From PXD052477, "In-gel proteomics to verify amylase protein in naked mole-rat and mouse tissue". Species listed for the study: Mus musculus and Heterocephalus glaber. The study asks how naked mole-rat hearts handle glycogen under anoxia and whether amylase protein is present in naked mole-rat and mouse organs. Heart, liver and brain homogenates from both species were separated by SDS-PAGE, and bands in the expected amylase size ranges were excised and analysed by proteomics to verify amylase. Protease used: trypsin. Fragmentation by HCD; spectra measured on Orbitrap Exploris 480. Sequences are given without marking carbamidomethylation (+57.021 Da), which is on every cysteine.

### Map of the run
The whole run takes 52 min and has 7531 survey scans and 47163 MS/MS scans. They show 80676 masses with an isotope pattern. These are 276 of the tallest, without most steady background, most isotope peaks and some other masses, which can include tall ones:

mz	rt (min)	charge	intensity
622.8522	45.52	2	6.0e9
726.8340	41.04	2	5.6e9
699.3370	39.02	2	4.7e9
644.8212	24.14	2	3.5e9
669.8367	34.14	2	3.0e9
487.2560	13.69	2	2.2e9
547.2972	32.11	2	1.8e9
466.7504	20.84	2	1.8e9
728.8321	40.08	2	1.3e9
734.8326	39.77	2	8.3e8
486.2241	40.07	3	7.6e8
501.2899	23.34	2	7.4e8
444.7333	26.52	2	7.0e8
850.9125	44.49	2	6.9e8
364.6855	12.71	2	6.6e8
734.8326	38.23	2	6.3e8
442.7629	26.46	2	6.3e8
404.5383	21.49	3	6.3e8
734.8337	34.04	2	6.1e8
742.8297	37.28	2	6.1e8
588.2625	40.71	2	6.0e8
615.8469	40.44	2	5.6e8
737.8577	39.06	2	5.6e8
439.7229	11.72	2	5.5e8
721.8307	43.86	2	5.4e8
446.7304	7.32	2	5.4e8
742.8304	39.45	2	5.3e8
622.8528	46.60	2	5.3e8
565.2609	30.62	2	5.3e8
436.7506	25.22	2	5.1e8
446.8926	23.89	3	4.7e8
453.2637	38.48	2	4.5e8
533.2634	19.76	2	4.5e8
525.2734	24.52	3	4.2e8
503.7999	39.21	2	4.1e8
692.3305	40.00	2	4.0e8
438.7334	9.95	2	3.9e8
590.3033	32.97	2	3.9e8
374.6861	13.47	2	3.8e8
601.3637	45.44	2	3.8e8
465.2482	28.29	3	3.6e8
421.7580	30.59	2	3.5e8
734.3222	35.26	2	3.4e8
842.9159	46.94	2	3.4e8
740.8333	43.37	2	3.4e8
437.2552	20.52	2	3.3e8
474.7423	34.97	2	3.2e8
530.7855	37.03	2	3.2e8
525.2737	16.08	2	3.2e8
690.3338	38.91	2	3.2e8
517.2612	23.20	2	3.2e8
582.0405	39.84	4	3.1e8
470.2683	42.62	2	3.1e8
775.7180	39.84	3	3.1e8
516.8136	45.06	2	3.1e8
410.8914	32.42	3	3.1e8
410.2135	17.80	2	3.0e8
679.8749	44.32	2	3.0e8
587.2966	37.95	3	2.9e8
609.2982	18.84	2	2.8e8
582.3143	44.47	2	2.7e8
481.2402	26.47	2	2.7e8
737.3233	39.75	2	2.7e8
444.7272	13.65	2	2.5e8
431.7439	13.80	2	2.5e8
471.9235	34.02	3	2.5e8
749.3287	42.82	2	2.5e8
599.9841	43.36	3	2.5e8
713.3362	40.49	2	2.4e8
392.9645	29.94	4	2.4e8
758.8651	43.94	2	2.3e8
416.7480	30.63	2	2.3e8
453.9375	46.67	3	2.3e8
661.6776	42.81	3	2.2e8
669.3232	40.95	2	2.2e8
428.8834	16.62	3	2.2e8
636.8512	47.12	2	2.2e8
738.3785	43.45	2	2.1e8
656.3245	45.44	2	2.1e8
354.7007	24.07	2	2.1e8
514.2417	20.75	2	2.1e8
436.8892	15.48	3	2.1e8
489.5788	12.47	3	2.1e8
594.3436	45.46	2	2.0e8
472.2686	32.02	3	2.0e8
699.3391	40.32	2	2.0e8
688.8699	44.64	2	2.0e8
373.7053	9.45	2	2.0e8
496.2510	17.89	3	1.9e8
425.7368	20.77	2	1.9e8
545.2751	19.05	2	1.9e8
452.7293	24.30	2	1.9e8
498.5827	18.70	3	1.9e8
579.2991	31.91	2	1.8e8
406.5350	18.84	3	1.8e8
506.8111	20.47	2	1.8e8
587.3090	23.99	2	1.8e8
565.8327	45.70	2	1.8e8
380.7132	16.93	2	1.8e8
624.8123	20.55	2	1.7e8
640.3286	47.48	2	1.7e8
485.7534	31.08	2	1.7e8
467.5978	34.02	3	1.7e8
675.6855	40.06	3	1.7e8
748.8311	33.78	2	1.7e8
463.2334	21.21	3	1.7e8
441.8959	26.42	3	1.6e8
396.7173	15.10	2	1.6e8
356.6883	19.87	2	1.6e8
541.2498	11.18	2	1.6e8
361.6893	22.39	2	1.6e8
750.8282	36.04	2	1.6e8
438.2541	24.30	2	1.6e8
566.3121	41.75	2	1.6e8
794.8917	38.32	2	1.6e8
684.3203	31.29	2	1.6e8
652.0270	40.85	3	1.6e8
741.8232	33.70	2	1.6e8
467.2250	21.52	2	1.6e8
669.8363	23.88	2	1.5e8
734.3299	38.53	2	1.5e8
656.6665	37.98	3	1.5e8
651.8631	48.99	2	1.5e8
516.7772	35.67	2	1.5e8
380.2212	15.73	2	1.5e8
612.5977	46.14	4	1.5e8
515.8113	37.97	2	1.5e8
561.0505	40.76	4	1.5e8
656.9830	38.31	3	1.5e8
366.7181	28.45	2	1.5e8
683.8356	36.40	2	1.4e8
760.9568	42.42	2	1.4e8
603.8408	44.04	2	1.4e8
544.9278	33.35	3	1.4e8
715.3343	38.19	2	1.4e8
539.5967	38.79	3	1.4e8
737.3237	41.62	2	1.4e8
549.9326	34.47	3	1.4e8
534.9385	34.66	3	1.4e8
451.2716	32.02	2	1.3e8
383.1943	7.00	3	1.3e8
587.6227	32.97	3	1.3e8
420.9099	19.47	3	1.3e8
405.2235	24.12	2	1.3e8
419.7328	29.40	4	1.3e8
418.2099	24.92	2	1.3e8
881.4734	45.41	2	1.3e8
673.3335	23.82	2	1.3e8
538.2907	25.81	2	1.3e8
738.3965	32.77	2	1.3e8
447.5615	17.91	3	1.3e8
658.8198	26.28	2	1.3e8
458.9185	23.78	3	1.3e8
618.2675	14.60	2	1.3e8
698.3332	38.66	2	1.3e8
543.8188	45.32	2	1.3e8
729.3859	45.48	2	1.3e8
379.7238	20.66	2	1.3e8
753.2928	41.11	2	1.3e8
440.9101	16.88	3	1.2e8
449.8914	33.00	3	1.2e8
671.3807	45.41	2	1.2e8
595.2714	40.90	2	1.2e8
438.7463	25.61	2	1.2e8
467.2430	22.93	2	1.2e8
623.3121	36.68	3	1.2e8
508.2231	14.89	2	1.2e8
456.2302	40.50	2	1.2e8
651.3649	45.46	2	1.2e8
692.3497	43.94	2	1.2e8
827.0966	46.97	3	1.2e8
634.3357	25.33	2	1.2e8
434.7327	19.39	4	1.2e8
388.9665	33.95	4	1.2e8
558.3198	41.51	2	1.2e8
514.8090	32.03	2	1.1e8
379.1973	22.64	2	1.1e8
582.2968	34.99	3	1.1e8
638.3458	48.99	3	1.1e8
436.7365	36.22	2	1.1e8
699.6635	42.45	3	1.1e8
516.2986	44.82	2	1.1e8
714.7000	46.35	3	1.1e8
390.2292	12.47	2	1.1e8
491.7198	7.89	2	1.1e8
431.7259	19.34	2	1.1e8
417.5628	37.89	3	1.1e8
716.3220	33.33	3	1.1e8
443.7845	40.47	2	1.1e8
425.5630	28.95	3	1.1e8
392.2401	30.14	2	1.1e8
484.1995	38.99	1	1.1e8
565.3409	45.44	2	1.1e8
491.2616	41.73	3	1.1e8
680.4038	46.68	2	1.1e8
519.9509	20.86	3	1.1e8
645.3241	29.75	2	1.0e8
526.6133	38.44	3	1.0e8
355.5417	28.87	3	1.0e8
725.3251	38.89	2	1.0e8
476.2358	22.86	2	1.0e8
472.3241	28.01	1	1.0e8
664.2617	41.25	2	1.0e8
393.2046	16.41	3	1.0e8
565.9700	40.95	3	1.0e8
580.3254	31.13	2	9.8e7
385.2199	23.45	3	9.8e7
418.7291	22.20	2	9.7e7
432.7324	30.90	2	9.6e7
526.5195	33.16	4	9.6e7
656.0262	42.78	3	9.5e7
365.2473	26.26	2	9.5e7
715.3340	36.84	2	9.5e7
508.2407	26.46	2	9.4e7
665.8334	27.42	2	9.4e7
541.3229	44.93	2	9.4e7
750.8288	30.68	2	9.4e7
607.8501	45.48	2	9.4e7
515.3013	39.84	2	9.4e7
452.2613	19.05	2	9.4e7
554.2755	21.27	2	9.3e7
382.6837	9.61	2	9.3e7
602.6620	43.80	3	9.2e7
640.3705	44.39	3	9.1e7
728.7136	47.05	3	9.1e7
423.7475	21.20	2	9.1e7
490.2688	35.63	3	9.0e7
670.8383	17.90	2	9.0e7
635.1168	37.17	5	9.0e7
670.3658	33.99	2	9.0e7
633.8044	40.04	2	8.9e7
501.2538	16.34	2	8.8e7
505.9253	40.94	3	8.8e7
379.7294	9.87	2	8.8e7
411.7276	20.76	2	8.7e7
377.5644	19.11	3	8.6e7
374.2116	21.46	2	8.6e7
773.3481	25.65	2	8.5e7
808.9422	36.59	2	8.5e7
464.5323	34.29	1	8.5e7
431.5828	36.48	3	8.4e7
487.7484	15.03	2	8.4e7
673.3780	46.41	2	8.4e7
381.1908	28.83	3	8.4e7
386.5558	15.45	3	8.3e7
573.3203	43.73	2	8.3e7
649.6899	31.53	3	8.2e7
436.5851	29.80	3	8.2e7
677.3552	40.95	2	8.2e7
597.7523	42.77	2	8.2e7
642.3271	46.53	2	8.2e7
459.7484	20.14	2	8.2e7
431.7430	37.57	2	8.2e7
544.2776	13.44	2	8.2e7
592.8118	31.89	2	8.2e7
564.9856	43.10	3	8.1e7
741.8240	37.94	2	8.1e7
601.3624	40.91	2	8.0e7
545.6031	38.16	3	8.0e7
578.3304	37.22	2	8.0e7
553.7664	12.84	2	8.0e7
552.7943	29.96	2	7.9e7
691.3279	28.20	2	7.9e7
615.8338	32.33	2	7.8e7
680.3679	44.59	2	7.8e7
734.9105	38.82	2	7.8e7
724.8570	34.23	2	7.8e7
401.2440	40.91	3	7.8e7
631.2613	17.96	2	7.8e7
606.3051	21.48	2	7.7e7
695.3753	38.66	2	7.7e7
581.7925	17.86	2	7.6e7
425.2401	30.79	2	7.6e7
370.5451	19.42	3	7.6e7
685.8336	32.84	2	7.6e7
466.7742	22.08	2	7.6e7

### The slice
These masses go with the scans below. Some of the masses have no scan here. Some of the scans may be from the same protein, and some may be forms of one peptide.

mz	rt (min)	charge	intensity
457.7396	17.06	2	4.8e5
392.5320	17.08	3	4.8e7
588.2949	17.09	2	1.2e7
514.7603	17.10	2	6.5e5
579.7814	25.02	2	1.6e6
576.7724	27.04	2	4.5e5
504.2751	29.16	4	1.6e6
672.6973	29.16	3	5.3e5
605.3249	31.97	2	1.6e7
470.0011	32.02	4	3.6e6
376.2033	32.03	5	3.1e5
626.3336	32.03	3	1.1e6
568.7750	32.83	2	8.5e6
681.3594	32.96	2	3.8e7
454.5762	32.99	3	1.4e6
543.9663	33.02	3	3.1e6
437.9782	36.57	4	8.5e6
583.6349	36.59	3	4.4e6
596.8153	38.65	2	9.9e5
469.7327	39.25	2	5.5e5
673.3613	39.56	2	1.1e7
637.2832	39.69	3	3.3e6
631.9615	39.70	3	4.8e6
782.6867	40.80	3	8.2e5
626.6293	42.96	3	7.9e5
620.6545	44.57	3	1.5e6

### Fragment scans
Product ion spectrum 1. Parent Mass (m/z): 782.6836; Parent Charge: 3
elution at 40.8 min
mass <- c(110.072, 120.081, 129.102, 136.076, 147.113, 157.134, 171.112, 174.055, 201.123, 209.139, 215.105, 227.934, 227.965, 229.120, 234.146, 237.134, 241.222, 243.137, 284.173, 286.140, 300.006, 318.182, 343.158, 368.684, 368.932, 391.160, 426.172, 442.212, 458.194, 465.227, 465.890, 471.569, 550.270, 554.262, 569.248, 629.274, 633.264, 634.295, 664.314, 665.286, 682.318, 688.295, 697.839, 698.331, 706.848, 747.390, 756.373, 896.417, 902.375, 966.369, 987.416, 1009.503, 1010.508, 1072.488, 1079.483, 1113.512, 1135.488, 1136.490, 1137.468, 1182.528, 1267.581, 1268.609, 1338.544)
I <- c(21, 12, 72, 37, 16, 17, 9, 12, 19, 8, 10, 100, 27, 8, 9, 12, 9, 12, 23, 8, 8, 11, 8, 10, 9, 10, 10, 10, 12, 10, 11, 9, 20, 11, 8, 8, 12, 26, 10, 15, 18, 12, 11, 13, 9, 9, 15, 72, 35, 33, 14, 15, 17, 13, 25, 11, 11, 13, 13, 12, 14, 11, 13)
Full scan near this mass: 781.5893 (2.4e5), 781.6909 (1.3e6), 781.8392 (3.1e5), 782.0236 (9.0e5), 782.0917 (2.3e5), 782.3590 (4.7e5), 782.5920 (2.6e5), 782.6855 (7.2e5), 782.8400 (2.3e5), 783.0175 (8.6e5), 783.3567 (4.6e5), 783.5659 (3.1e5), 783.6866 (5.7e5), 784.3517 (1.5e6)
Proposed sequence: KYFDQVDISNGLDW(diox)SM(ox)DHK (0.90)
Ions assigned: immonium H at 110.072; immonium F at 120.081; y1-H2O at 129.102; immonium Y at 136.076; y1 at 147.113; y2 at 284.173; internal GLD at 286.140; internal FDQ at 391.160; y6++ at 426.172; b4 at 554.262; y5 at 633.264; b11++ at 634.295; b5-H2O at 664.314; b5-NH3 at 665.286; b5 at 682.318; b7 at 896.417; y7 at 966.369; b8 at 1009.503; b8 iso1 at 1010.508; y9 at 1136.490; b11 at 1267.581

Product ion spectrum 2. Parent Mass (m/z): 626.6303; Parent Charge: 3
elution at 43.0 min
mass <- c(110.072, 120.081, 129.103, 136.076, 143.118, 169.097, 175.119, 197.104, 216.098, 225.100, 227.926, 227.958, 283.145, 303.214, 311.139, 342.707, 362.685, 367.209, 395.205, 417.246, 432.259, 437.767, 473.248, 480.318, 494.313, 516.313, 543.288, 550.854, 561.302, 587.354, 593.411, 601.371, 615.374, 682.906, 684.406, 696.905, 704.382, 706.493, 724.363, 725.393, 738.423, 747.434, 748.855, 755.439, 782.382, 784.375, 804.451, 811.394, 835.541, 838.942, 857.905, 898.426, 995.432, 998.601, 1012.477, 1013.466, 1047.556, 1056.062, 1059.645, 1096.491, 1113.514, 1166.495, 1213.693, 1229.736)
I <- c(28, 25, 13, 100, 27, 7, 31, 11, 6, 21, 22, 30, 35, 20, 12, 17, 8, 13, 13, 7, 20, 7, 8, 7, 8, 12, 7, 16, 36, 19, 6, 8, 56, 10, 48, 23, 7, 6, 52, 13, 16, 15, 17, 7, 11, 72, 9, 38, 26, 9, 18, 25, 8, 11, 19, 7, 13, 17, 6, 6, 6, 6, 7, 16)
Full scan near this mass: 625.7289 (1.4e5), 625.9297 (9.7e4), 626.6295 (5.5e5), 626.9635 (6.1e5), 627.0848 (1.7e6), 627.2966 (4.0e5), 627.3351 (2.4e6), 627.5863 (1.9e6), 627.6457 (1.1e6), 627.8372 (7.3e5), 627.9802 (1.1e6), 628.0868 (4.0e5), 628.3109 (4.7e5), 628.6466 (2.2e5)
Proposed sequence: YFAGTMAEETAPAVLER with a sodium ion in place of a proton (+21.982 Da); the site is not settled (0.90)
Ions assigned: immonium F at 120.081; immonium Y at 136.076; y1 at 175.119; a2 at 283.145; b2 at 311.139; y6++ at 342.707; y3 at 417.246; y4 at 516.313; y5 at 587.354; y6 at 684.406; y7-NH3 at 738.423; y14++ at 748.855; y7 at 755.439; y15++ at 784.375; y16++ at 857.905

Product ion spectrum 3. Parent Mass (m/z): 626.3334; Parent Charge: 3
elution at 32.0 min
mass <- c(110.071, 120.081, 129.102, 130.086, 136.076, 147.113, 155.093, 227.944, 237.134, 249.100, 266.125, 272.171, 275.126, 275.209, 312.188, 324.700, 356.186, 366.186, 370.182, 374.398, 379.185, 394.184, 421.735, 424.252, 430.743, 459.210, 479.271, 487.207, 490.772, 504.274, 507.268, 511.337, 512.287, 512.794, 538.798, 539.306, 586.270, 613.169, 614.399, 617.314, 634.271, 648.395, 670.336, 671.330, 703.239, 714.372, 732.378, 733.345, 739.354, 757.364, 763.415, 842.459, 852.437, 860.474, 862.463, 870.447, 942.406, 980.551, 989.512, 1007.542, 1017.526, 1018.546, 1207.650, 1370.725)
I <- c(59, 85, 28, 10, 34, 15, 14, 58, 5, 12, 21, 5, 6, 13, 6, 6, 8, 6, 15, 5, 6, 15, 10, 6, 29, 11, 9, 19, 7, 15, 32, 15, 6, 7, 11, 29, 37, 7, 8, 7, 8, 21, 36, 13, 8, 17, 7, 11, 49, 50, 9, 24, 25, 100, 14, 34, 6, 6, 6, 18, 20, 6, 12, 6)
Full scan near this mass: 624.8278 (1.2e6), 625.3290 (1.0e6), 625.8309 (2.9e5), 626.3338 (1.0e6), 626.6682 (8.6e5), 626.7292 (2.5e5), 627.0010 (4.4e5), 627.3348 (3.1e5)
Proposed sequence: HQGALYSLFPDHHVKK (0.99)
Ions assigned: immonium H at 110.071; immonium F at 120.081; y1-H2O at 129.102; y1-NH3 at 130.086; immonium Y at 136.076; y1 at 147.113; internal HV at 237.134; b2-NH3 at 249.100; b2 at 266.125; internal HH at 275.126; y2 at 275.209; y5++ at 324.700; a4 at 366.186; b7-H2O++ at 370.182; b7++ at 379.185; b4 at 394.184; y7-H2O++ at 421.735; y7++ at 430.743; a5 at 479.271; internal PDHH at 487.207; y8++ at 504.274; b5 at 507.268; y4 at 511.337; internal PDHHV at 586.270; y5 at 648.395; b6 at 670.336; internal PDHHVK at 714.372; b7-H2O at 739.354; b7 at 757.364; y6 at 763.415; y7-H2O at 842.459; b8-H2O at 852.437; y7 at 860.474; b8 at 870.447; y8 at 1007.542; b9 at 1017.526; y10 at 1207.650; y11 at 1370.725

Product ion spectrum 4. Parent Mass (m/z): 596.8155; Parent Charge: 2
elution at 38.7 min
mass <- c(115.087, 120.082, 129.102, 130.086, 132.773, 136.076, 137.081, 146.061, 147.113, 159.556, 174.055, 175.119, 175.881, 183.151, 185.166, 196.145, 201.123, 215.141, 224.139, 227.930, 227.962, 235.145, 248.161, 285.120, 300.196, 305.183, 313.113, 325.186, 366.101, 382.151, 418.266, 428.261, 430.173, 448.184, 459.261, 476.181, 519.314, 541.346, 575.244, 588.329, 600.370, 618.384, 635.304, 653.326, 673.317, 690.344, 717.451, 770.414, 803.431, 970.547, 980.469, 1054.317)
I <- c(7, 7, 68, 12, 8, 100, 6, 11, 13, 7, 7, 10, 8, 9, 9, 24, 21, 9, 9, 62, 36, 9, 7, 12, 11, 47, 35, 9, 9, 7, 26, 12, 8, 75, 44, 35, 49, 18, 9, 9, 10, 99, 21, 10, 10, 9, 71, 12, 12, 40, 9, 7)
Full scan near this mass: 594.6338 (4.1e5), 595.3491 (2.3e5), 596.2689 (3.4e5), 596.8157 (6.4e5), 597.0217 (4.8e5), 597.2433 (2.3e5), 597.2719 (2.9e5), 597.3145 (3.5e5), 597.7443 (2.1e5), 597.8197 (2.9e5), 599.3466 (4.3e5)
Proposed sequence: (pyro)-QSGGYVVTIGTK (0.99)
Ions assigned: y1-H2O at 129.102; y1-NH3 at 130.086; immonium Y at 136.076; immonium Y iso1 at 137.081; y1 at 147.113; internal VT at 201.123; internal TI at 215.141; y2 at 248.161; a4 at 285.120; y3 at 305.183; b4 at 313.113; y4 at 418.266; a5 at 448.184; b5 at 476.181; y5 at 519.314; b6 at 575.244; y6-H2O at 600.370; y6 at 618.384; y7 at 717.451

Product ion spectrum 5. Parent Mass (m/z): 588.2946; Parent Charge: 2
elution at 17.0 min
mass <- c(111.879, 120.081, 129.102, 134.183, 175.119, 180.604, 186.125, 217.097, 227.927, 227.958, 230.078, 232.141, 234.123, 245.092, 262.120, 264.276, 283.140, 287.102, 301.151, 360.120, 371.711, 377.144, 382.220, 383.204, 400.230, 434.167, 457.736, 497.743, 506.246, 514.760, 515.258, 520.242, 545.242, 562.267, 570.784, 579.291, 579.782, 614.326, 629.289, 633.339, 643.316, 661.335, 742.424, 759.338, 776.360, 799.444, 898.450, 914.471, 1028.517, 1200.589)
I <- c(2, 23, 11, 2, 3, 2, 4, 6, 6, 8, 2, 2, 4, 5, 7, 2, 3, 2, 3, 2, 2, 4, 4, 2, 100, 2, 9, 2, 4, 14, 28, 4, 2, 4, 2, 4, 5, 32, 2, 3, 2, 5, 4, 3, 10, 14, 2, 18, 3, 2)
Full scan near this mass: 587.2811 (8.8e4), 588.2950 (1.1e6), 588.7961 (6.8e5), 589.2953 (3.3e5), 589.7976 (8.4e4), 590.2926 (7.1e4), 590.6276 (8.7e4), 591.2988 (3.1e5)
Proposed sequence: FNDGKVDPAGR (0.99)
Ions assigned: immonium F at 120.081; y1 at 175.119; internal GK at 186.125; internal ND at 230.078; y2 at 232.141; a2 at 234.123; b2-NH3 at 245.092; b2 at 262.120; internal NDG at 287.102; internal DGK at 301.151; b3-NH3 at 360.120; y7++ at 371.711; b3 at 377.144; y4-H2O at 382.220; y4-NH3 at 383.204; y4 at 400.230; b4 at 434.167; y9++ at 457.736; y10-NH3++ at 506.246; y10++ at 514.760; y5 at 515.258; b5-NH3 at 545.242; b5 at 562.267; p-H2O++ at 579.291; p-NH3++ at 579.782; y6 at 614.326; a6 at 633.339; b6-H2O at 643.316; b6 at 661.335; y7 at 742.424; b7-NH3 at 759.338; b7 at 776.360; y8 at 799.444; y9 at 914.471; y10 at 1028.517

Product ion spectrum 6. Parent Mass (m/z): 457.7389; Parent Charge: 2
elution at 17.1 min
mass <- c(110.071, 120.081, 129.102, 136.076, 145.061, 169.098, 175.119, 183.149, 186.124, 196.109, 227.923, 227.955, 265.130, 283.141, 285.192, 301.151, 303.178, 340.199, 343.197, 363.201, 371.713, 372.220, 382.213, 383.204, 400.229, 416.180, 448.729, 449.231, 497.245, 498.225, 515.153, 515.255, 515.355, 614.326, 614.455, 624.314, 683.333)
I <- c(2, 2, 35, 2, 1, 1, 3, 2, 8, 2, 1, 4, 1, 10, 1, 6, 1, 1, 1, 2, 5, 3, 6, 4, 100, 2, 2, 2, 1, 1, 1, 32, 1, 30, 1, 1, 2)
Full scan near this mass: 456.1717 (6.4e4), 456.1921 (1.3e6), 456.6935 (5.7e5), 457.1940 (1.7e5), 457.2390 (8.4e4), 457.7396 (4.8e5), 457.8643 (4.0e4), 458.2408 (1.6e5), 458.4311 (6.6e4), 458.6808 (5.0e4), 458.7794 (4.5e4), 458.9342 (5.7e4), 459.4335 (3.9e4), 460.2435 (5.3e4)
Relative to scan 5, this peptide measures about 261.11 Da lighter. The two peak together, so the shorter may have broken off the longer in the ion source. The peaks in common include scan 5's y1, y4, y6 and y7++. Moved by the same mass: that scan's b5 to 301.151 (b3 here).
Proposed sequence: DGKVDPAGR (0.99)
Ions assigned: a2 at 145.061; internal PA at 169.098; y1 at 175.119; internal GK at 186.124; b3-H2O at 283.141; internal GKV at 285.192; b3 at 301.151; y3 at 303.178; internal KVD at 343.197; y7-NH3++ at 363.201; y7++ at 371.713; b4-H2O at 382.213; y4-NH3 at 383.204; y4 at 400.229; p-H2O++ at 448.729; p-NH3++ at 449.231; b5-NH3 at 498.225; y6 at 614.326; b7 at 683.333

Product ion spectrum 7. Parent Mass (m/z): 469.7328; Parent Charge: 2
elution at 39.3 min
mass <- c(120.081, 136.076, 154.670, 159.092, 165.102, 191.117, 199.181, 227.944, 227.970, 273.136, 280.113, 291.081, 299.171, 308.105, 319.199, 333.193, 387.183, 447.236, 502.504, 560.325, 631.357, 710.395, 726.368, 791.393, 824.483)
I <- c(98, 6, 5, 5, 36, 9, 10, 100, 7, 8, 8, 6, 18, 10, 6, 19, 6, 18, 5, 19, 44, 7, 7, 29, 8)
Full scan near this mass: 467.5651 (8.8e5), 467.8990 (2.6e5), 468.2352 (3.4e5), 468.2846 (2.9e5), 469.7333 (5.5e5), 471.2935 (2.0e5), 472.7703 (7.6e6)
Proposed sequence: FCALNWK (0.99)
Ions assigned: immonium F at 120.081; immonium W at 159.092; a2 at 280.113; internal ALN at 299.171; b2 at 308.105; y2 at 333.193; y3 at 447.236; y4 at 560.325; y5 at 631.357; y6 at 791.393

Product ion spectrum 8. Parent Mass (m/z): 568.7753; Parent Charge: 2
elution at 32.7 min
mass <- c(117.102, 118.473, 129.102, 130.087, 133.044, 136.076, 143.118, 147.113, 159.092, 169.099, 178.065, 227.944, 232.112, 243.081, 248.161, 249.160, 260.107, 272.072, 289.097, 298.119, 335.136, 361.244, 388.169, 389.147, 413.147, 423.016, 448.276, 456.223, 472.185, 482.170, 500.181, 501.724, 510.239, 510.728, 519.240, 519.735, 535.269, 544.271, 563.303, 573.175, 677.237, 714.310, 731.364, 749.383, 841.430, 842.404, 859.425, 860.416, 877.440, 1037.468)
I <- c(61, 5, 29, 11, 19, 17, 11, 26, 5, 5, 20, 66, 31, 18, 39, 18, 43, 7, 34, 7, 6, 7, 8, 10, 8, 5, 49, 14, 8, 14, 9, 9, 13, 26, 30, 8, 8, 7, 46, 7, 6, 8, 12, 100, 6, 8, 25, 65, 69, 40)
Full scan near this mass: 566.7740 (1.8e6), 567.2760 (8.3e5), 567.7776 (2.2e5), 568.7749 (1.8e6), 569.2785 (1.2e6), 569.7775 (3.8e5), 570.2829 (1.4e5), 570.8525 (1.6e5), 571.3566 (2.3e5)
Proposed sequence: VCQWDSLTK (0.99)
Ions assigned: y1-H2O at 129.102; y1-NH3 at 130.087; immonium C(cam) at 133.044; y1 at 147.113; immonium W at 159.092; a2 at 232.112; y2 at 248.161; b2 at 260.107; internal CQ at 289.097; y3 at 361.244; b3 at 388.169; internal WDS at 389.147; y4 at 448.276; y8-H2O++ at 510.239; y8-NH3++ at 510.728; y8++ at 519.240; y5 at 563.303; y6-H2O at 731.364; y6 at 749.383; y7-H2O at 859.425; y7-NH3 at 860.416; y7 at 877.440; y8 at 1037.468

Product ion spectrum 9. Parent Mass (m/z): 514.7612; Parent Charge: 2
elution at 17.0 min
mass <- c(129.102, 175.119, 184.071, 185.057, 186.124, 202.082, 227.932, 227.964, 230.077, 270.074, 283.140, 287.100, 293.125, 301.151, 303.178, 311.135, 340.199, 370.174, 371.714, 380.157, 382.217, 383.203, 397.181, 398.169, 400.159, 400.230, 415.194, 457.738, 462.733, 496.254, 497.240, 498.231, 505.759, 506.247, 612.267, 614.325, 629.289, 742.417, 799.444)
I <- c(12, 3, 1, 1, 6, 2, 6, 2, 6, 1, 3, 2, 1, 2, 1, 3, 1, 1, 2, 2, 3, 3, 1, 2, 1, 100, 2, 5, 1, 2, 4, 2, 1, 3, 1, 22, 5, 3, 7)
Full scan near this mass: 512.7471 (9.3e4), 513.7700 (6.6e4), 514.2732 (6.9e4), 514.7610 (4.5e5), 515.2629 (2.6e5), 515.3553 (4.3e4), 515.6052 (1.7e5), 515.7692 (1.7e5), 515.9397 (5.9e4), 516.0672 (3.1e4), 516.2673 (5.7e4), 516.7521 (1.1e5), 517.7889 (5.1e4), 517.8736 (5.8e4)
Relative to scan 6, this peptide measures about 114.04 Da heavier. The peaks in common include scan 6's y1, y3, y4, y6 and y7++. Moved by the same mass: scan 6's b3 to 415.194 (b4 here).
Proposed sequence: NDGKVDPAGR (0.99)
Ions assigned: y1 at 175.119; internal GK at 186.124; a2 at 202.082; b2 at 230.077; b3-NH3 at 270.074; b3 at 287.100; internal DGK at 301.151; y3 at 303.178; y7++ at 371.714; y4-H2O at 382.217; y4-NH3 at 383.203; b4-H2O at 397.181; b4-NH3 at 398.169; y4 at 400.230; b4 at 415.194; y9++ at 457.738; b5-H2O at 496.254; b5-NH3 at 497.240; y5-NH3 at 498.231; p-H2O++ at 505.759; p-NH3++ at 506.247; b6-NH3 at 612.267; y6 at 614.325; b6 at 629.289; y7 at 742.417; y8 at 799.444

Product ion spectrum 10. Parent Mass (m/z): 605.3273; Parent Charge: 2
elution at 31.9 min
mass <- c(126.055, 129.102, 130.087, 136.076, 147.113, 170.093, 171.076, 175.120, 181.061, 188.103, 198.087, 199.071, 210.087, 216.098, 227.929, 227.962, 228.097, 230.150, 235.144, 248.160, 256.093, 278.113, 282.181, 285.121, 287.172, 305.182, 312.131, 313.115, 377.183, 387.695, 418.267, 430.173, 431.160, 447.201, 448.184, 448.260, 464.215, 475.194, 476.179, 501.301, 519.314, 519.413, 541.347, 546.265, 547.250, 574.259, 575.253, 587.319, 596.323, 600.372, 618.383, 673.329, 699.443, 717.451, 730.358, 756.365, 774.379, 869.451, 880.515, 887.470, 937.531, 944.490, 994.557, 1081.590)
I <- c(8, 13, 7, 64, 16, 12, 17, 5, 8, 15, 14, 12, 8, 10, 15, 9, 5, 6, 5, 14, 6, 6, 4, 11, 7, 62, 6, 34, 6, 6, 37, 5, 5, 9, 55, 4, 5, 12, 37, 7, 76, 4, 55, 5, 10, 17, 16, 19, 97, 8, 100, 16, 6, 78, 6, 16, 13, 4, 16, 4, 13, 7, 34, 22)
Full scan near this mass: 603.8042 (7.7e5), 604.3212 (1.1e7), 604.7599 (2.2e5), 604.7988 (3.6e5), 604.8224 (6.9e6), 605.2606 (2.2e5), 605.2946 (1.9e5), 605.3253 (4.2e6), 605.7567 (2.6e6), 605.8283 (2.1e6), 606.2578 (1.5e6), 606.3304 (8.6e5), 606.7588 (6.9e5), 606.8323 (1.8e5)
Relative to scan 4, this peptide measures about 17.02 Da heavier. Recurring here: that scan's y1, y2, y3, y4, y5, y6 and y7.
Proposed sequence: QSGGYVVTIGTK (0.99)
Ions assigned: y1-H2O at 129.102; y1-NH3 at 130.087; immonium Y at 136.076; y1 at 147.113; a2 at 188.103; b2-H2O at 198.087; b2-NH3 at 199.071; b2 at 216.098; y2-H2O at 230.150; y2 at 248.160; b3-NH3 at 256.093; internal GGY at 278.113; y3-H2O at 287.172; y3 at 305.182; b4-H2O at 312.131; b4-NH3 at 313.115; internal GGYV at 377.183; y4 at 418.267; b5-H2O at 475.194; b5-NH3 at 476.179; y5-H2O at 501.301; y5 at 519.314; b6-H2O at 574.259; p-H2O++ at 596.323; y6-H2O at 600.372; y6 at 618.383; b7-H2O at 673.329; y7-H2O at 699.443; y7 at 717.451; b8-H2O at 774.379; y8 at 880.515; b9-H2O at 887.470; y9 at 937.531; b10-H2O at 944.490; y10 at 994.557; y11 at 1081.590

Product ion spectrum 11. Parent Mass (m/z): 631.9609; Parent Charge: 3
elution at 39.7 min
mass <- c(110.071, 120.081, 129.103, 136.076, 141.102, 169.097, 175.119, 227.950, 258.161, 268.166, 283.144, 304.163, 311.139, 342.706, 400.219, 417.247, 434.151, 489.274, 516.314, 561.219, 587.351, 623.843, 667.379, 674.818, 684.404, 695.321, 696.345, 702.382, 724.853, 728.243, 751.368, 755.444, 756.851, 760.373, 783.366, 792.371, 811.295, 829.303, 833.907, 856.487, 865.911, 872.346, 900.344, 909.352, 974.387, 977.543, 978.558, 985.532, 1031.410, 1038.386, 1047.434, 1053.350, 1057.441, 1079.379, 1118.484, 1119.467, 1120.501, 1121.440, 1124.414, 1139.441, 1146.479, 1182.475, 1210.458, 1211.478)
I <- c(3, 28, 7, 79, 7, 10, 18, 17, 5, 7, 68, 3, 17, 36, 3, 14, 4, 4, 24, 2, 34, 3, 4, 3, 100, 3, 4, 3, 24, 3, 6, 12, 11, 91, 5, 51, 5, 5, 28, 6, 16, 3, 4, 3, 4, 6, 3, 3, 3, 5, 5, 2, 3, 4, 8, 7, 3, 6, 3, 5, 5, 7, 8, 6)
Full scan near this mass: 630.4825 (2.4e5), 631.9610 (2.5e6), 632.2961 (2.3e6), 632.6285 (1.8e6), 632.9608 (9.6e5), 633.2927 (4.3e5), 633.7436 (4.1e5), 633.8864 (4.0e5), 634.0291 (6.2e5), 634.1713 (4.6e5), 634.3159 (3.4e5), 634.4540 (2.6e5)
Relative to scan 2, this peptide measures about 15.99 Da heavier. Recurring here: that scan's b2, y1, y3, y4, y5, y6, y6++ and y7. Moved by the same mass, divided by the ion's charge: that scan's y14++ to 756.851, y15++ to 792.371, y16++ to 865.911.
Proposed sequence: YFAGTM(ox)AEETAPAVLER plus a sodium ion in place of a proton (+21.982 Da), site not determined (0.90)
Ions assigned: immonium F at 120.081; immonium Y at 136.076; internal AP-CO at 141.102; internal AP at 169.097; y1 at 175.119; internal PAV at 268.166; a2 at 283.144; y2 at 304.163; b2 at 311.139; y6++ at 342.706; y3-NH3 at 400.219; y3 at 417.247; y4 at 516.314; y5 at 587.351; y6-NH3 at 667.379; y6 at 684.404; y14-CH4SO++ at 724.853; y7 at 755.444; y14++ at 756.851; y15-CH4SO++ at 760.373; y15-H2O++ at 783.366; y15++ at 792.371; y16-CH4SO++ at 833.907; y8 at 856.487; y16++ at 865.911; b8 at 909.352; b9-CH4SO at 974.387; y9 at 985.532; b9 at 1038.386; b10 at 1139.441; b11-CH4SO at 1146.479

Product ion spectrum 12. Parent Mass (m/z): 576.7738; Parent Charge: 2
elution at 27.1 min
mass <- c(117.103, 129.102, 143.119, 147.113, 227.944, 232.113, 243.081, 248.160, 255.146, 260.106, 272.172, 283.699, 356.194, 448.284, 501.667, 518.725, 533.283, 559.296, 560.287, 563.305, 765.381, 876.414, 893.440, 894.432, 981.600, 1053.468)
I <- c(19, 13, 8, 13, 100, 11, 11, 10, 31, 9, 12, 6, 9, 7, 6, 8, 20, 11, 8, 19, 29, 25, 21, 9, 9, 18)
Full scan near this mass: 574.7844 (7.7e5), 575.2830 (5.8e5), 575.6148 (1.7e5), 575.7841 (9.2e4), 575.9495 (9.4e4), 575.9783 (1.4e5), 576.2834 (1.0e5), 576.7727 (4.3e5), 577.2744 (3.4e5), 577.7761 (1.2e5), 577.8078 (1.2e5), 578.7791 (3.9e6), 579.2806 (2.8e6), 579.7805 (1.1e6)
Compared with scan 8, this peptide measures about 16.00 Da heavier. Shared peaks include scan 8's b2, y1, y2 and y5. Shifted by that mass: scan 8's y6 to 765.381, y7 to 893.440, y8 to 1053.468.
Proposed sequence: VCQW(ox)DSLTK (0.90)
Ions assigned: y1-H2O at 129.102; y1 at 147.113; a2 at 232.113; y2 at 248.160; b2 at 260.106; y8-NH3++ at 518.725; y5 at 563.305; y6 at 765.381; y7-NH3 at 876.414; y7 at 893.440; y8 at 1053.468

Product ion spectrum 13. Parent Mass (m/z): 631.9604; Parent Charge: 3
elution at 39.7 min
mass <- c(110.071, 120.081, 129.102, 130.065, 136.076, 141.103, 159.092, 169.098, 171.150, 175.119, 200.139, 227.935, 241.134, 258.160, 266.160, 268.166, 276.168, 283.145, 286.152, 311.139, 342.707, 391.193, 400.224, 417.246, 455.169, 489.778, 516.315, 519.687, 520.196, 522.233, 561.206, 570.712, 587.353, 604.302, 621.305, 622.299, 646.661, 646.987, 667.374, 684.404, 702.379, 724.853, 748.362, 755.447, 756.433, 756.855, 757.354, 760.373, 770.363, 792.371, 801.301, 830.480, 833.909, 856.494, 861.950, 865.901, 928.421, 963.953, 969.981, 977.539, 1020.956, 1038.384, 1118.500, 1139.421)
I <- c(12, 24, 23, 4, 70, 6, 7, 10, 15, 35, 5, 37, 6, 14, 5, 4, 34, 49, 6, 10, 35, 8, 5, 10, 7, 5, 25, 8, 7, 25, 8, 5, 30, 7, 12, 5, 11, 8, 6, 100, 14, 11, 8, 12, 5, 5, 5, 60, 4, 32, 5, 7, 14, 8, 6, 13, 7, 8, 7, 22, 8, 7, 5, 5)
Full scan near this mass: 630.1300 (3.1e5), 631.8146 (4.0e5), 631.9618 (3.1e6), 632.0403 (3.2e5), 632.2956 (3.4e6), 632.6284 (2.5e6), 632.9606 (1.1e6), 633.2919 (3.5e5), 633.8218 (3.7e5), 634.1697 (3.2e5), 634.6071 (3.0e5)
The same precursor as scan 11 and at about the same time. Recurring here: scan 11's y5, y6, y6++, y7, y8, y14++, y15++ and y16++.
Proposed sequence: YFAGTM(ox)AEETAPAVLER with a sodium ion in place of a proton (+21.982 Da) (unlocalised) (0.90)
Ions assigned: immonium F at 120.081; immonium Y at 136.076; internal AP-CO at 141.103; internal AP at 169.098; y1 at 175.119; internal PAV at 268.166; a2 at 283.145; y2-H2O at 286.152; b2 at 311.139; y6++ at 342.707; y3-NH3 at 400.224; y3 at 417.246; y4 at 516.315; b5-H2O at 522.233; y5 at 587.353; y11++ at 604.302; y6-NH3 at 667.374; y6 at 684.404; y14-CH4SO++ at 724.853; y7 at 755.447; y14++ at 756.855; y14++ iso1 at 757.354; y15-CH4SO++ at 760.373; y15++ at 792.371; y16-CH4SO++ at 833.909; y8 at 856.494; y16++ at 865.901; b9 at 1038.384; b10 at 1139.421

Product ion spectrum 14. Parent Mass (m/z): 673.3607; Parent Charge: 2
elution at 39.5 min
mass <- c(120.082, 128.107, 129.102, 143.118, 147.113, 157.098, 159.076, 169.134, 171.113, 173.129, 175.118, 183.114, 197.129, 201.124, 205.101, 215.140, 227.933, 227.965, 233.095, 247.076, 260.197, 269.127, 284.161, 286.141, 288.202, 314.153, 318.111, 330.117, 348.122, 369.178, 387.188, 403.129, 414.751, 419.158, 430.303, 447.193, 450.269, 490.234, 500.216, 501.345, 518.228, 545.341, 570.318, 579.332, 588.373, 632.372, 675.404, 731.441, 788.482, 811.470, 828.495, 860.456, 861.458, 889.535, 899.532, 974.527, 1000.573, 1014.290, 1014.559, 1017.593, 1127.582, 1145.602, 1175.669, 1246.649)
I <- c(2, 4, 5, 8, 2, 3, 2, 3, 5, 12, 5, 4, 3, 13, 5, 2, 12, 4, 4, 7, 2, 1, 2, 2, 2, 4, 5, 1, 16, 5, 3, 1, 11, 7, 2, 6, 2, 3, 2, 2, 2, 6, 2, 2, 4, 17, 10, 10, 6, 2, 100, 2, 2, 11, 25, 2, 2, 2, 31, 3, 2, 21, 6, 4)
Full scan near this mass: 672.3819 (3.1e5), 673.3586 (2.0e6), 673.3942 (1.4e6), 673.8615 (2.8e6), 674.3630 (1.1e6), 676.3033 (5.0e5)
Proposed sequence: VTMDAPVSSVALR (0.99)
Ions assigned: internal VA-CO at 143.118; internal PV-CO at 169.134; internal VA at 171.113; a2 at 173.129; y1 at 175.118; b2-H2O at 183.114; internal PV at 197.129; b2 at 201.124; internal TM-CO at 205.101; internal TM at 233.095; internal MD at 247.076; internal PVS at 284.161; y2 at 288.202; b3-H2O at 314.153; internal MDA at 318.111; internal TMD at 348.122; y8++ at 414.751; internal TMDA at 419.158; b4 at 447.193; y9++ at 450.269; a5 at 490.234; b5-H2O at 500.216; b5 at 518.228; y5 at 545.341; y6 at 632.372; y7 at 731.441; y8-NH3 at 811.470; y8 at 828.495; y9 at 899.532; y10 at 1014.559; y11-H2O at 1127.582; y11 at 1145.602; y12 at 1246.649

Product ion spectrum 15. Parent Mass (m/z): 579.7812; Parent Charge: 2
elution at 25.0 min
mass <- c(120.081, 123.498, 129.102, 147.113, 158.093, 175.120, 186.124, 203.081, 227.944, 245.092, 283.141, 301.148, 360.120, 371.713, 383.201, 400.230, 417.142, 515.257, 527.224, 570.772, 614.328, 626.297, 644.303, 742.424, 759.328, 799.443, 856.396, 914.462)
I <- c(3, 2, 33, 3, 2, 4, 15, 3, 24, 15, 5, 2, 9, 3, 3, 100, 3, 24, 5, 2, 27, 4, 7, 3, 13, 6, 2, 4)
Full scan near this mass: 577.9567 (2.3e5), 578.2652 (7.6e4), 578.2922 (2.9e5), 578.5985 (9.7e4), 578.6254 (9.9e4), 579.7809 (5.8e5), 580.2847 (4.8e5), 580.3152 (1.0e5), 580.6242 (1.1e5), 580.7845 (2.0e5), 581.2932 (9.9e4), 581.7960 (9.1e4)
Compared with scan 5, this peptide measures about 17.03 Da lighter. Shared peaks include scan 5's y1, y4, y5, y6, y7, y7++, y8 and y9. Shifted by that mass: that scan's b2 to 245.092, b3 to 360.120, b4 to 417.142, b6 to 644.303, b7 to 759.328.
Proposed sequence: FN(-nh3)DGKVDPAGR (0.75)
Ions assigned: immonium F at 120.081; y1-NH3 at 158.093; y1 at 175.120; internal GK at 186.124; b2 at 245.092; internal DGK at 301.148; b3 at 360.120; y7++ at 371.713; y4-NH3 at 383.201; y4 at 400.230; b4 at 417.142; y5 at 515.257; b5-H2O at 527.224; p-H2O++ at 570.772; y6 at 614.328; b6-H2O at 626.297; b6 at 644.303; y7 at 742.424; b7 at 759.328; y8 at 799.443; b8 at 856.396; y9 at 914.462

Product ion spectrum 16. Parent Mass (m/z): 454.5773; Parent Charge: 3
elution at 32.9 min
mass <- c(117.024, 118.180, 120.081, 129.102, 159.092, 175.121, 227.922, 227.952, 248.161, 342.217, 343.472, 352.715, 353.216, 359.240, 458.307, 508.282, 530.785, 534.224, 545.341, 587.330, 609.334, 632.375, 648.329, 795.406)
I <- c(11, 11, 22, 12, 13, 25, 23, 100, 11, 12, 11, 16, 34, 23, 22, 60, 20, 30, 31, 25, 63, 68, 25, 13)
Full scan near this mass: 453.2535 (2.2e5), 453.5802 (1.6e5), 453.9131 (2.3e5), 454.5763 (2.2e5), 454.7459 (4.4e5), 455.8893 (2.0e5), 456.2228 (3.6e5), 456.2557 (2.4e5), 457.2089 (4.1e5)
Against scan 14, this peptide measures about 16.00 Da heavier. Shared peaks include that scan's y1, y5 and y6. Moved by the same mass: scan 14's b5 to 534.224.
Proposed sequence: VTM(ox)DAPVSSVALR (0.99)
Ions assigned: y1 at 175.121; y3-NH3 at 342.217; y3 at 359.240; y4 at 458.307; b5 at 534.224; y5 at 545.341; y6 at 632.375

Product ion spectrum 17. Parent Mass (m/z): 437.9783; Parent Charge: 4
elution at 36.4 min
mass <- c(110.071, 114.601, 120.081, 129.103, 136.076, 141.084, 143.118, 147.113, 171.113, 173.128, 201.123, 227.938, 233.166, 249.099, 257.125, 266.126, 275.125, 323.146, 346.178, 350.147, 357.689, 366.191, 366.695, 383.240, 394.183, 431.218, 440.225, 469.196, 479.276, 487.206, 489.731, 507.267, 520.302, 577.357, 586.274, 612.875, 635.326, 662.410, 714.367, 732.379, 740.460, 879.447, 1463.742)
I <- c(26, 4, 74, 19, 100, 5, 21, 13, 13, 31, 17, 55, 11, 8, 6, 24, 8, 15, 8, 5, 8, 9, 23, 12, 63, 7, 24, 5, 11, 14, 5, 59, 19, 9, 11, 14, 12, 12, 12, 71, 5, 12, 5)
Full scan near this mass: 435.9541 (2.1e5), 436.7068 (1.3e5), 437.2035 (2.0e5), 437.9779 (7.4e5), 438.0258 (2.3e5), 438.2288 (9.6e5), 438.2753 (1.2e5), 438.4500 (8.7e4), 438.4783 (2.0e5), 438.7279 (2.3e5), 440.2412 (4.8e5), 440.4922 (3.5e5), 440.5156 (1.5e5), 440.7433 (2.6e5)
Compared with scan 3, this peptide measures about 128.09 Da lighter. Shared peaks include that scan's b2, b4, b5 and y1. Moved by the same mass, divided by the ion's charge: that scan's y4 to 383.240 (y3 here), y5 to 520.302 (y4 here), y6 to 635.326 (y5 here), y7 to 732.379 (y6 here), y7++ to 366.695 (y6++ here).
Proposed sequence: HQGALYSLFPDHHVK (0.99)
Ions assigned: immonium H at 110.071; immonium F at 120.081; y1-H2O at 129.103; immonium Y at 136.076; y1 at 147.113; internal SL-CO at 173.128; internal SL at 201.123; b2-NH3 at 249.099; internal QGA at 257.125; b2 at 266.126; internal HH at 275.125; b3 at 323.146; internal PDH at 350.147; y6-H2O++ at 357.689; a4 at 366.191; y6++ at 366.695; y3 at 383.240; b4 at 394.183; y7-H2O++ at 431.218; y7++ at 440.225; a5 at 479.276; internal PDHH at 487.206; b5 at 507.267; y4 at 520.302; internal PDHHV at 586.274; y5 at 635.326; y6-H2O at 714.367; y6 at 732.379; y7 at 879.447

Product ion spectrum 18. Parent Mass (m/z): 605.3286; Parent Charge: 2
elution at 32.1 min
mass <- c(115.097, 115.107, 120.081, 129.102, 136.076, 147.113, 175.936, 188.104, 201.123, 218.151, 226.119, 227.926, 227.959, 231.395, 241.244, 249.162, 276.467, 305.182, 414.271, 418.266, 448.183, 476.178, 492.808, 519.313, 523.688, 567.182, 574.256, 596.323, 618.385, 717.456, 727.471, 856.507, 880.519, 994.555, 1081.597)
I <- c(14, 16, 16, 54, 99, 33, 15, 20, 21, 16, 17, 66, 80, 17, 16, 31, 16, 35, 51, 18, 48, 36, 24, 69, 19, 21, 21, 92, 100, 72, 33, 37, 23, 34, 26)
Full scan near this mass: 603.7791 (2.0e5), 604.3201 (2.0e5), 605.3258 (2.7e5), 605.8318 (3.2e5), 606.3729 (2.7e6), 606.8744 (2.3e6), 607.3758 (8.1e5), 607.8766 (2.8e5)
Same precursor as scan 10 and at about the same time. Recurring here: scan 10's y3, y4, y5, y6, y7, y8, y10 and y11.
Proposed sequence: QSGGYVVTIGTK (0.99)
Ions assigned: y1-H2O at 129.102; immonium Y at 136.076; y1 at 147.113; a2 at 188.104; internal VT at 201.123; y3 at 305.182; y4 at 418.266; b5-NH3 at 476.178; y5 at 519.313; b6-H2O at 574.256; p-H2O++ at 596.323; y6 at 618.385; y7 at 717.456; y8 at 880.519; y10 at 994.555; y11 at 1081.597

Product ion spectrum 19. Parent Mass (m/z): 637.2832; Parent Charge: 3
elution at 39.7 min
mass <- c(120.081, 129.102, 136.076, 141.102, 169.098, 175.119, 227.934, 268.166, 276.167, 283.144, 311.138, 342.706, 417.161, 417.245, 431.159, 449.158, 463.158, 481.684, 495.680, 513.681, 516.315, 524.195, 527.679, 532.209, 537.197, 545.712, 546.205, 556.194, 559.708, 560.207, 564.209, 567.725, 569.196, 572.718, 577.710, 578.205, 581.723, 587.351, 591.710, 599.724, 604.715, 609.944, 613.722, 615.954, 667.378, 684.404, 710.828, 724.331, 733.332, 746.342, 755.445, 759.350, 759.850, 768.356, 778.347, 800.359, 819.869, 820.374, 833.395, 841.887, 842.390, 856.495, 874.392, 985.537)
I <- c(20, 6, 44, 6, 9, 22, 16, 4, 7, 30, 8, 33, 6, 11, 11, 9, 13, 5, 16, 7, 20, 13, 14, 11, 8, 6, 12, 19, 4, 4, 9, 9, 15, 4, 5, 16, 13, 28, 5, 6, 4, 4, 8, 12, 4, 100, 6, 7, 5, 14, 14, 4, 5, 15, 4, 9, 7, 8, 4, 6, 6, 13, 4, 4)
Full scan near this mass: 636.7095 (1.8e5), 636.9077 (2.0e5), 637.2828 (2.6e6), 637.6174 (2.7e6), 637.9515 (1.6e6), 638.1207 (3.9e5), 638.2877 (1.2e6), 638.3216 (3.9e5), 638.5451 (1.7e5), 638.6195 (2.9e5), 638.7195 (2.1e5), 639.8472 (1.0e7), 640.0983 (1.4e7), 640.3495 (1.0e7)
Relative to scan 11, this peptide measures about 15.97 Da heavier. Recurring here: that scan's y3, y4, y5, y6, y6++, y7, y8 and y9. Shifted by that mass, divided by the ion's charge: scan 11's y15++ to 800.359.
Proposed sequence: YFAGTM(ox)AEETAPAVLER and a calcium ion in place of two protons (+37.947 Da), position not fixed by the fragments (0.90)
Ions assigned: immonium F at 120.081; immonium Y at 136.076; internal AP-CO at 141.102; internal AP at 169.098; y1 at 175.119; internal PAV at 268.166; a2 at 283.144; b2 at 311.138; y6++ at 342.706; y3 at 417.245; y4 at 516.315; y5 at 587.351; p-CH4SO+++ at 615.954; y6-NH3 at 667.378; y6 at 684.404; y7 at 755.445; y15-CH4SO++ at 768.356; y15++ at 800.359; y8 at 856.495; y9 at 985.537

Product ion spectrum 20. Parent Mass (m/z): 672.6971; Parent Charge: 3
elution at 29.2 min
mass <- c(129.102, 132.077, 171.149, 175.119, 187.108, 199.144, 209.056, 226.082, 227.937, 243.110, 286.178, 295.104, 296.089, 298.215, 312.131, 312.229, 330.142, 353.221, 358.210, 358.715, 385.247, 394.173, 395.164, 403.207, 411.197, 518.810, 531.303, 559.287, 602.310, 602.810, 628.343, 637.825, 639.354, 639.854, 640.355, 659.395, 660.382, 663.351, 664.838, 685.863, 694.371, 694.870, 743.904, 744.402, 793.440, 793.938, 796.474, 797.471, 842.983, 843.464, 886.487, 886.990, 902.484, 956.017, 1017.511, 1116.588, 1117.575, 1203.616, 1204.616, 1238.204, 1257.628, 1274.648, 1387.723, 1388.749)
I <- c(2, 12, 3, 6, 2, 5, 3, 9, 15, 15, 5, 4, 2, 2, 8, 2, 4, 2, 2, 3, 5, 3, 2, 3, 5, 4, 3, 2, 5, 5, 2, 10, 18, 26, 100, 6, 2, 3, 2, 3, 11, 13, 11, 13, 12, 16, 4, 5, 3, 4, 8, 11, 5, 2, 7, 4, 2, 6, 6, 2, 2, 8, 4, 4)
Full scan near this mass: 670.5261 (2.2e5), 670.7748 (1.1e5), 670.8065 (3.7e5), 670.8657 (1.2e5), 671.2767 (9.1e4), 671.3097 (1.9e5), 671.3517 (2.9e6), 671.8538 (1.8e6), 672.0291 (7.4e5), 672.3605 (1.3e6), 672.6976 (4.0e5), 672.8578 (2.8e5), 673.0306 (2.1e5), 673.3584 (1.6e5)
Proposed sequence: NQSVVVLASVDQDKKNNR picked at isotope +2 (0.99)
Ions assigned: y1 at 175.119; b2-NH3 at 226.082; b2 at 243.110; internal SVV at 286.178; internal VVV at 298.215; b3-H2O at 312.131; internal VVL at 312.229; b3 at 330.142; internal SVVV at 385.247; y3 at 403.207; b4-H2O at 411.197; y4 at 531.303; y10++ at 602.310; y10++ iso1 at 602.810; y11++ at 637.825; y5 at 659.395; y12-NH3++ at 685.863; y12++ at 694.371; y12++ iso1 at 694.870; y13++ at 743.904; y13++ iso1 at 744.402; y14++ at 793.440; y14++ iso1 at 793.938; y16++ at 886.487; y16++ iso1 at 886.990; y7 at 902.484; y8 at 1017.511; y9 at 1116.588; y10 at 1203.616; y10 iso1 at 1204.616; y11-NH3 at 1257.628; y11 at 1274.648; y12 at 1387.723

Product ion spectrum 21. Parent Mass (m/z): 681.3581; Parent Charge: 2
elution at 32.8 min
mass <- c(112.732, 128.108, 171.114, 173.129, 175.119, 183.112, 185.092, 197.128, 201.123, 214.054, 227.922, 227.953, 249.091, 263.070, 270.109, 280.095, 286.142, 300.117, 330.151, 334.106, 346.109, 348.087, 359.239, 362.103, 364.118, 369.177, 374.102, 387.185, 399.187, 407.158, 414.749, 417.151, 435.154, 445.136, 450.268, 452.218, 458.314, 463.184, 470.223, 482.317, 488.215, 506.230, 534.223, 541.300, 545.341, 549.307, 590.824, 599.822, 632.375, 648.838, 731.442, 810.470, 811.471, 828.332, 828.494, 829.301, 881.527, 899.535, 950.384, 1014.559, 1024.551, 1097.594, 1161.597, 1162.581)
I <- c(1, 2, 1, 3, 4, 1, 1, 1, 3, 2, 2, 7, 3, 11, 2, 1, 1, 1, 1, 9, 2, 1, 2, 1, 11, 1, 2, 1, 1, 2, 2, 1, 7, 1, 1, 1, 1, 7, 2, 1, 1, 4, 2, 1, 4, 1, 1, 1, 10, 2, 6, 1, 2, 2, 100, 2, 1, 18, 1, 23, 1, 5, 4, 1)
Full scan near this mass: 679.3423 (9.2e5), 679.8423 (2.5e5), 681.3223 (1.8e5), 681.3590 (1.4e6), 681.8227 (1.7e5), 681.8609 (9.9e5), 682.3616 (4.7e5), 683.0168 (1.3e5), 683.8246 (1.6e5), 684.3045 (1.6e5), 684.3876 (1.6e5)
The same neutral mass as scan 16, in a different charge state and at about the same time. Shared peaks include scan 16's b5, y1, y3, y4, y5 and y6.
Proposed sequence: VTM(ox)DAPVSSVALR (0.99)
Ions assigned: internal VA at 171.114; a2 at 173.129; y1 at 175.119; b2-H2O at 183.112; internal PV at 197.128; b2 at 201.123; internal TM(ox) at 249.091; internal M(ox)D at 263.070; b3-H2O at 330.151; internal M(ox)DA at 334.106; internal TM(ox)D-H2O at 346.109; y3 at 359.239; internal TM(ox)D at 364.118; b4-CH4SO at 399.187; y8++ at 414.749; internal TM(ox)DA at 435.154; y9++ at 450.268; y4 at 458.314; b4 at 463.184; b5-CH4SO at 470.223; a5 at 506.230; b5 at 534.223; internal PVSSVA at 541.300; y5 at 545.341; y6 at 632.375; y7 at 731.442; y8-NH3 at 811.471; y8 at 828.494; y9-H2O at 881.527; y9 at 899.535; y10 at 1014.559; y11-CH4SO at 1097.594; y11 at 1161.597

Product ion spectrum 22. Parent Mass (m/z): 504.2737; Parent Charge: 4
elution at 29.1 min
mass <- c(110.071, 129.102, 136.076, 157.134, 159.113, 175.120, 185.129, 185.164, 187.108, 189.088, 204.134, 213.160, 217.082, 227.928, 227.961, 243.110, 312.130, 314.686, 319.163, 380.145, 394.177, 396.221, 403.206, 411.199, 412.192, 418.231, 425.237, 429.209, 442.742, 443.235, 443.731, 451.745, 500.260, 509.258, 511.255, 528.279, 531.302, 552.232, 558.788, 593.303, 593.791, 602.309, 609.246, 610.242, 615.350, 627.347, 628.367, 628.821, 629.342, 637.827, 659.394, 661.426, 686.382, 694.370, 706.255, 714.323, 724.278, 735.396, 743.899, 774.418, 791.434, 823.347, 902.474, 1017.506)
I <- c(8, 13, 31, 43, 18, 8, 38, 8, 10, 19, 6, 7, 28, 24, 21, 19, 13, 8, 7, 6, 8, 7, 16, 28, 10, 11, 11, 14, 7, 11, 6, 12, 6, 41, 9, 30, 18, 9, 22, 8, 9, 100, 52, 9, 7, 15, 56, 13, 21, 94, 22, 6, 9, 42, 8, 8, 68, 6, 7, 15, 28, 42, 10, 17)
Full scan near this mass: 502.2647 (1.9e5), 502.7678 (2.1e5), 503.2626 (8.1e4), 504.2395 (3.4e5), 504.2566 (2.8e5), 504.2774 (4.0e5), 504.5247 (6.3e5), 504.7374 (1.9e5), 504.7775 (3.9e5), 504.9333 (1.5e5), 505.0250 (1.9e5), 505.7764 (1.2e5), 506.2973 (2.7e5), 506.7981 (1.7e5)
Proposed sequence: NQSVVVLASVDQDKKNNR (0.99)
Ions assigned: internal LA-CO at 157.134; internal SV-CO at 159.113; y1 at 175.120; internal LA at 185.129; internal VL-CO at 185.164; internal SV at 187.108; internal VL at 213.160; b2 at 243.110; b3-H2O at 312.130; y3 at 403.206; b4-H2O at 411.199; b4 at 429.209; y7-H2O++ at 442.742; y7-NH3++ at 443.235; y7++ at 451.745; y8-H2O++ at 500.260; y8++ at 509.258; b5-NH3 at 511.255; b5 at 528.279; y4 at 531.302; y9++ at 558.788; y10-H2O++ at 593.303; y10-NH3++ at 593.791; y10++ at 602.309; b6 at 627.347; y11-H2O++ at 628.821; y11++ at 637.827; y5 at 659.394; y12++ at 694.370; y13-NH3++ at 735.396; y13++ at 743.899; y6 at 774.418; y7 at 902.474; y8 at 1017.506

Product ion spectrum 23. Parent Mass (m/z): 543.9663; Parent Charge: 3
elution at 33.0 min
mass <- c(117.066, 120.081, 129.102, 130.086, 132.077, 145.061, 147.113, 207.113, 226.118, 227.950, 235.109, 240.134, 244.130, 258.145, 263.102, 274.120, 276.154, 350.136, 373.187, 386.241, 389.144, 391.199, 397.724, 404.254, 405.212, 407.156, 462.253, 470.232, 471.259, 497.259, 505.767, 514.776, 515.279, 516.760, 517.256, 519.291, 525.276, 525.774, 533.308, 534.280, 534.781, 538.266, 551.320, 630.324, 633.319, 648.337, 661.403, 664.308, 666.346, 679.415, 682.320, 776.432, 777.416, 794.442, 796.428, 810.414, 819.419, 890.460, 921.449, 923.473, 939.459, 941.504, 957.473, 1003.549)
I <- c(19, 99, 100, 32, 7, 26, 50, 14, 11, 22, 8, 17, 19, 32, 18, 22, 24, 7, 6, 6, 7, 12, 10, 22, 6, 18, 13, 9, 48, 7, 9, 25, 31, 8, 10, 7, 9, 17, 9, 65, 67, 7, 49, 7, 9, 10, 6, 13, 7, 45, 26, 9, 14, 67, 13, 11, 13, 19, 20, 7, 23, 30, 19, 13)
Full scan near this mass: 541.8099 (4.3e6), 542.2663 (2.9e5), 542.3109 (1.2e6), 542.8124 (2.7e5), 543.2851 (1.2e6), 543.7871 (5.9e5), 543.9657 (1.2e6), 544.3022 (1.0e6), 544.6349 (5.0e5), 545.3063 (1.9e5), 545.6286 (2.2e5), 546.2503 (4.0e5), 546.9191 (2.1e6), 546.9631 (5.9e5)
Proposed sequence: NQSVVVLASVDQDKK (0.90)
Ions assigned: y1-H2O at 129.102; y1-NH3 at 130.086; y1 at 147.113; y5 at 633.319; b8-NH3 at 794.442; y7 at 819.419; y8 at 890.460; y9 at 1003.549

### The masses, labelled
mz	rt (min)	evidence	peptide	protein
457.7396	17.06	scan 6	DGKVDPAGR	Rgn
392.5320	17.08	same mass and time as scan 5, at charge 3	FNDGKVDPAGR	Rgn
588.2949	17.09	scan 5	FNDGKVDPAGR	Rgn
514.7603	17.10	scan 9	NDGKVDPAGR	Rgn
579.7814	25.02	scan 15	FN(-nh3)DGKVDPAGR (uncertain)	Rgn, if the peptide is right
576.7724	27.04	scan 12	VCQW(ox)DSLTK	Rgn
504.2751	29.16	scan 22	NQSVVVLASVDQDKKNNR	Rgn
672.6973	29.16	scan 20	NQSVVVLASVDQDKKNNR picked at isotope +2	Rgn
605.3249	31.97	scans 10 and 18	QSGGYVVTIGTK	Rgn
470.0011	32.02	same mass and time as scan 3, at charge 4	HQGALYSLFPDHHVKK	Rgn
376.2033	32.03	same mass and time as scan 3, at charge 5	HQGALYSLFPDHHVKK	Rgn
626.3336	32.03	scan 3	HQGALYSLFPDHHVKK	Rgn
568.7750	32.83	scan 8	VCQWDSLTK	Rgn
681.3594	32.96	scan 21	VTM(ox)DAPVSSVALR	Rgn
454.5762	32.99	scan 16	VTM(ox)DAPVSSVALR	Rgn
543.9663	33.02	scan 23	NQSVVVLASVDQDKK	Rgn
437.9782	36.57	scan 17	HQGALYSLFPDHHVK	Rgn
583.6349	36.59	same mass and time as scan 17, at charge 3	HQGALYSLFPDHHVK	Rgn
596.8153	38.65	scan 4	(pyro)-QSGGYVVTIGTK	Rgn
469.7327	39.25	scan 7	FCALNWK	Rgn
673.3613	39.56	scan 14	VTMDAPVSSVALR	Rgn
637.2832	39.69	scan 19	YFAGTM(ox)AEETAPAVLER and a calcium ion in place of two protons (+37.947 Da), position not fixed by the fragments	Rgn
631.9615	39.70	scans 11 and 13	YFAGTM(ox)AEETAPAVLER, carrying a sodium ion in place of a proton (+21.982 Da) at an undetermined site	Rgn
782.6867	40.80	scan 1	KYFDQVDISNGLDW(diox)SM(ox)DHK	Rgn
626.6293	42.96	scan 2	YFAGTMAEETAPAVLER with a sodium ion in place of a proton (+21.982 Da) (unlocalised)	Rgn
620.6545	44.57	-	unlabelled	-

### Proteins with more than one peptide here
- Scans 1, 2, 3, 4, 5, 6, 7, 8, 9, 10, 11, 12, 13, 14, 16, 17, 18, 19, 20, 21, 22 and 23: 13 peptides of Regucalcin (Rgn, A0AAX6QAM2, Heterocephalus glaber). These scans cover residues 41-49 and 54-165 of its 301 residues. Scan 15 may belong here too.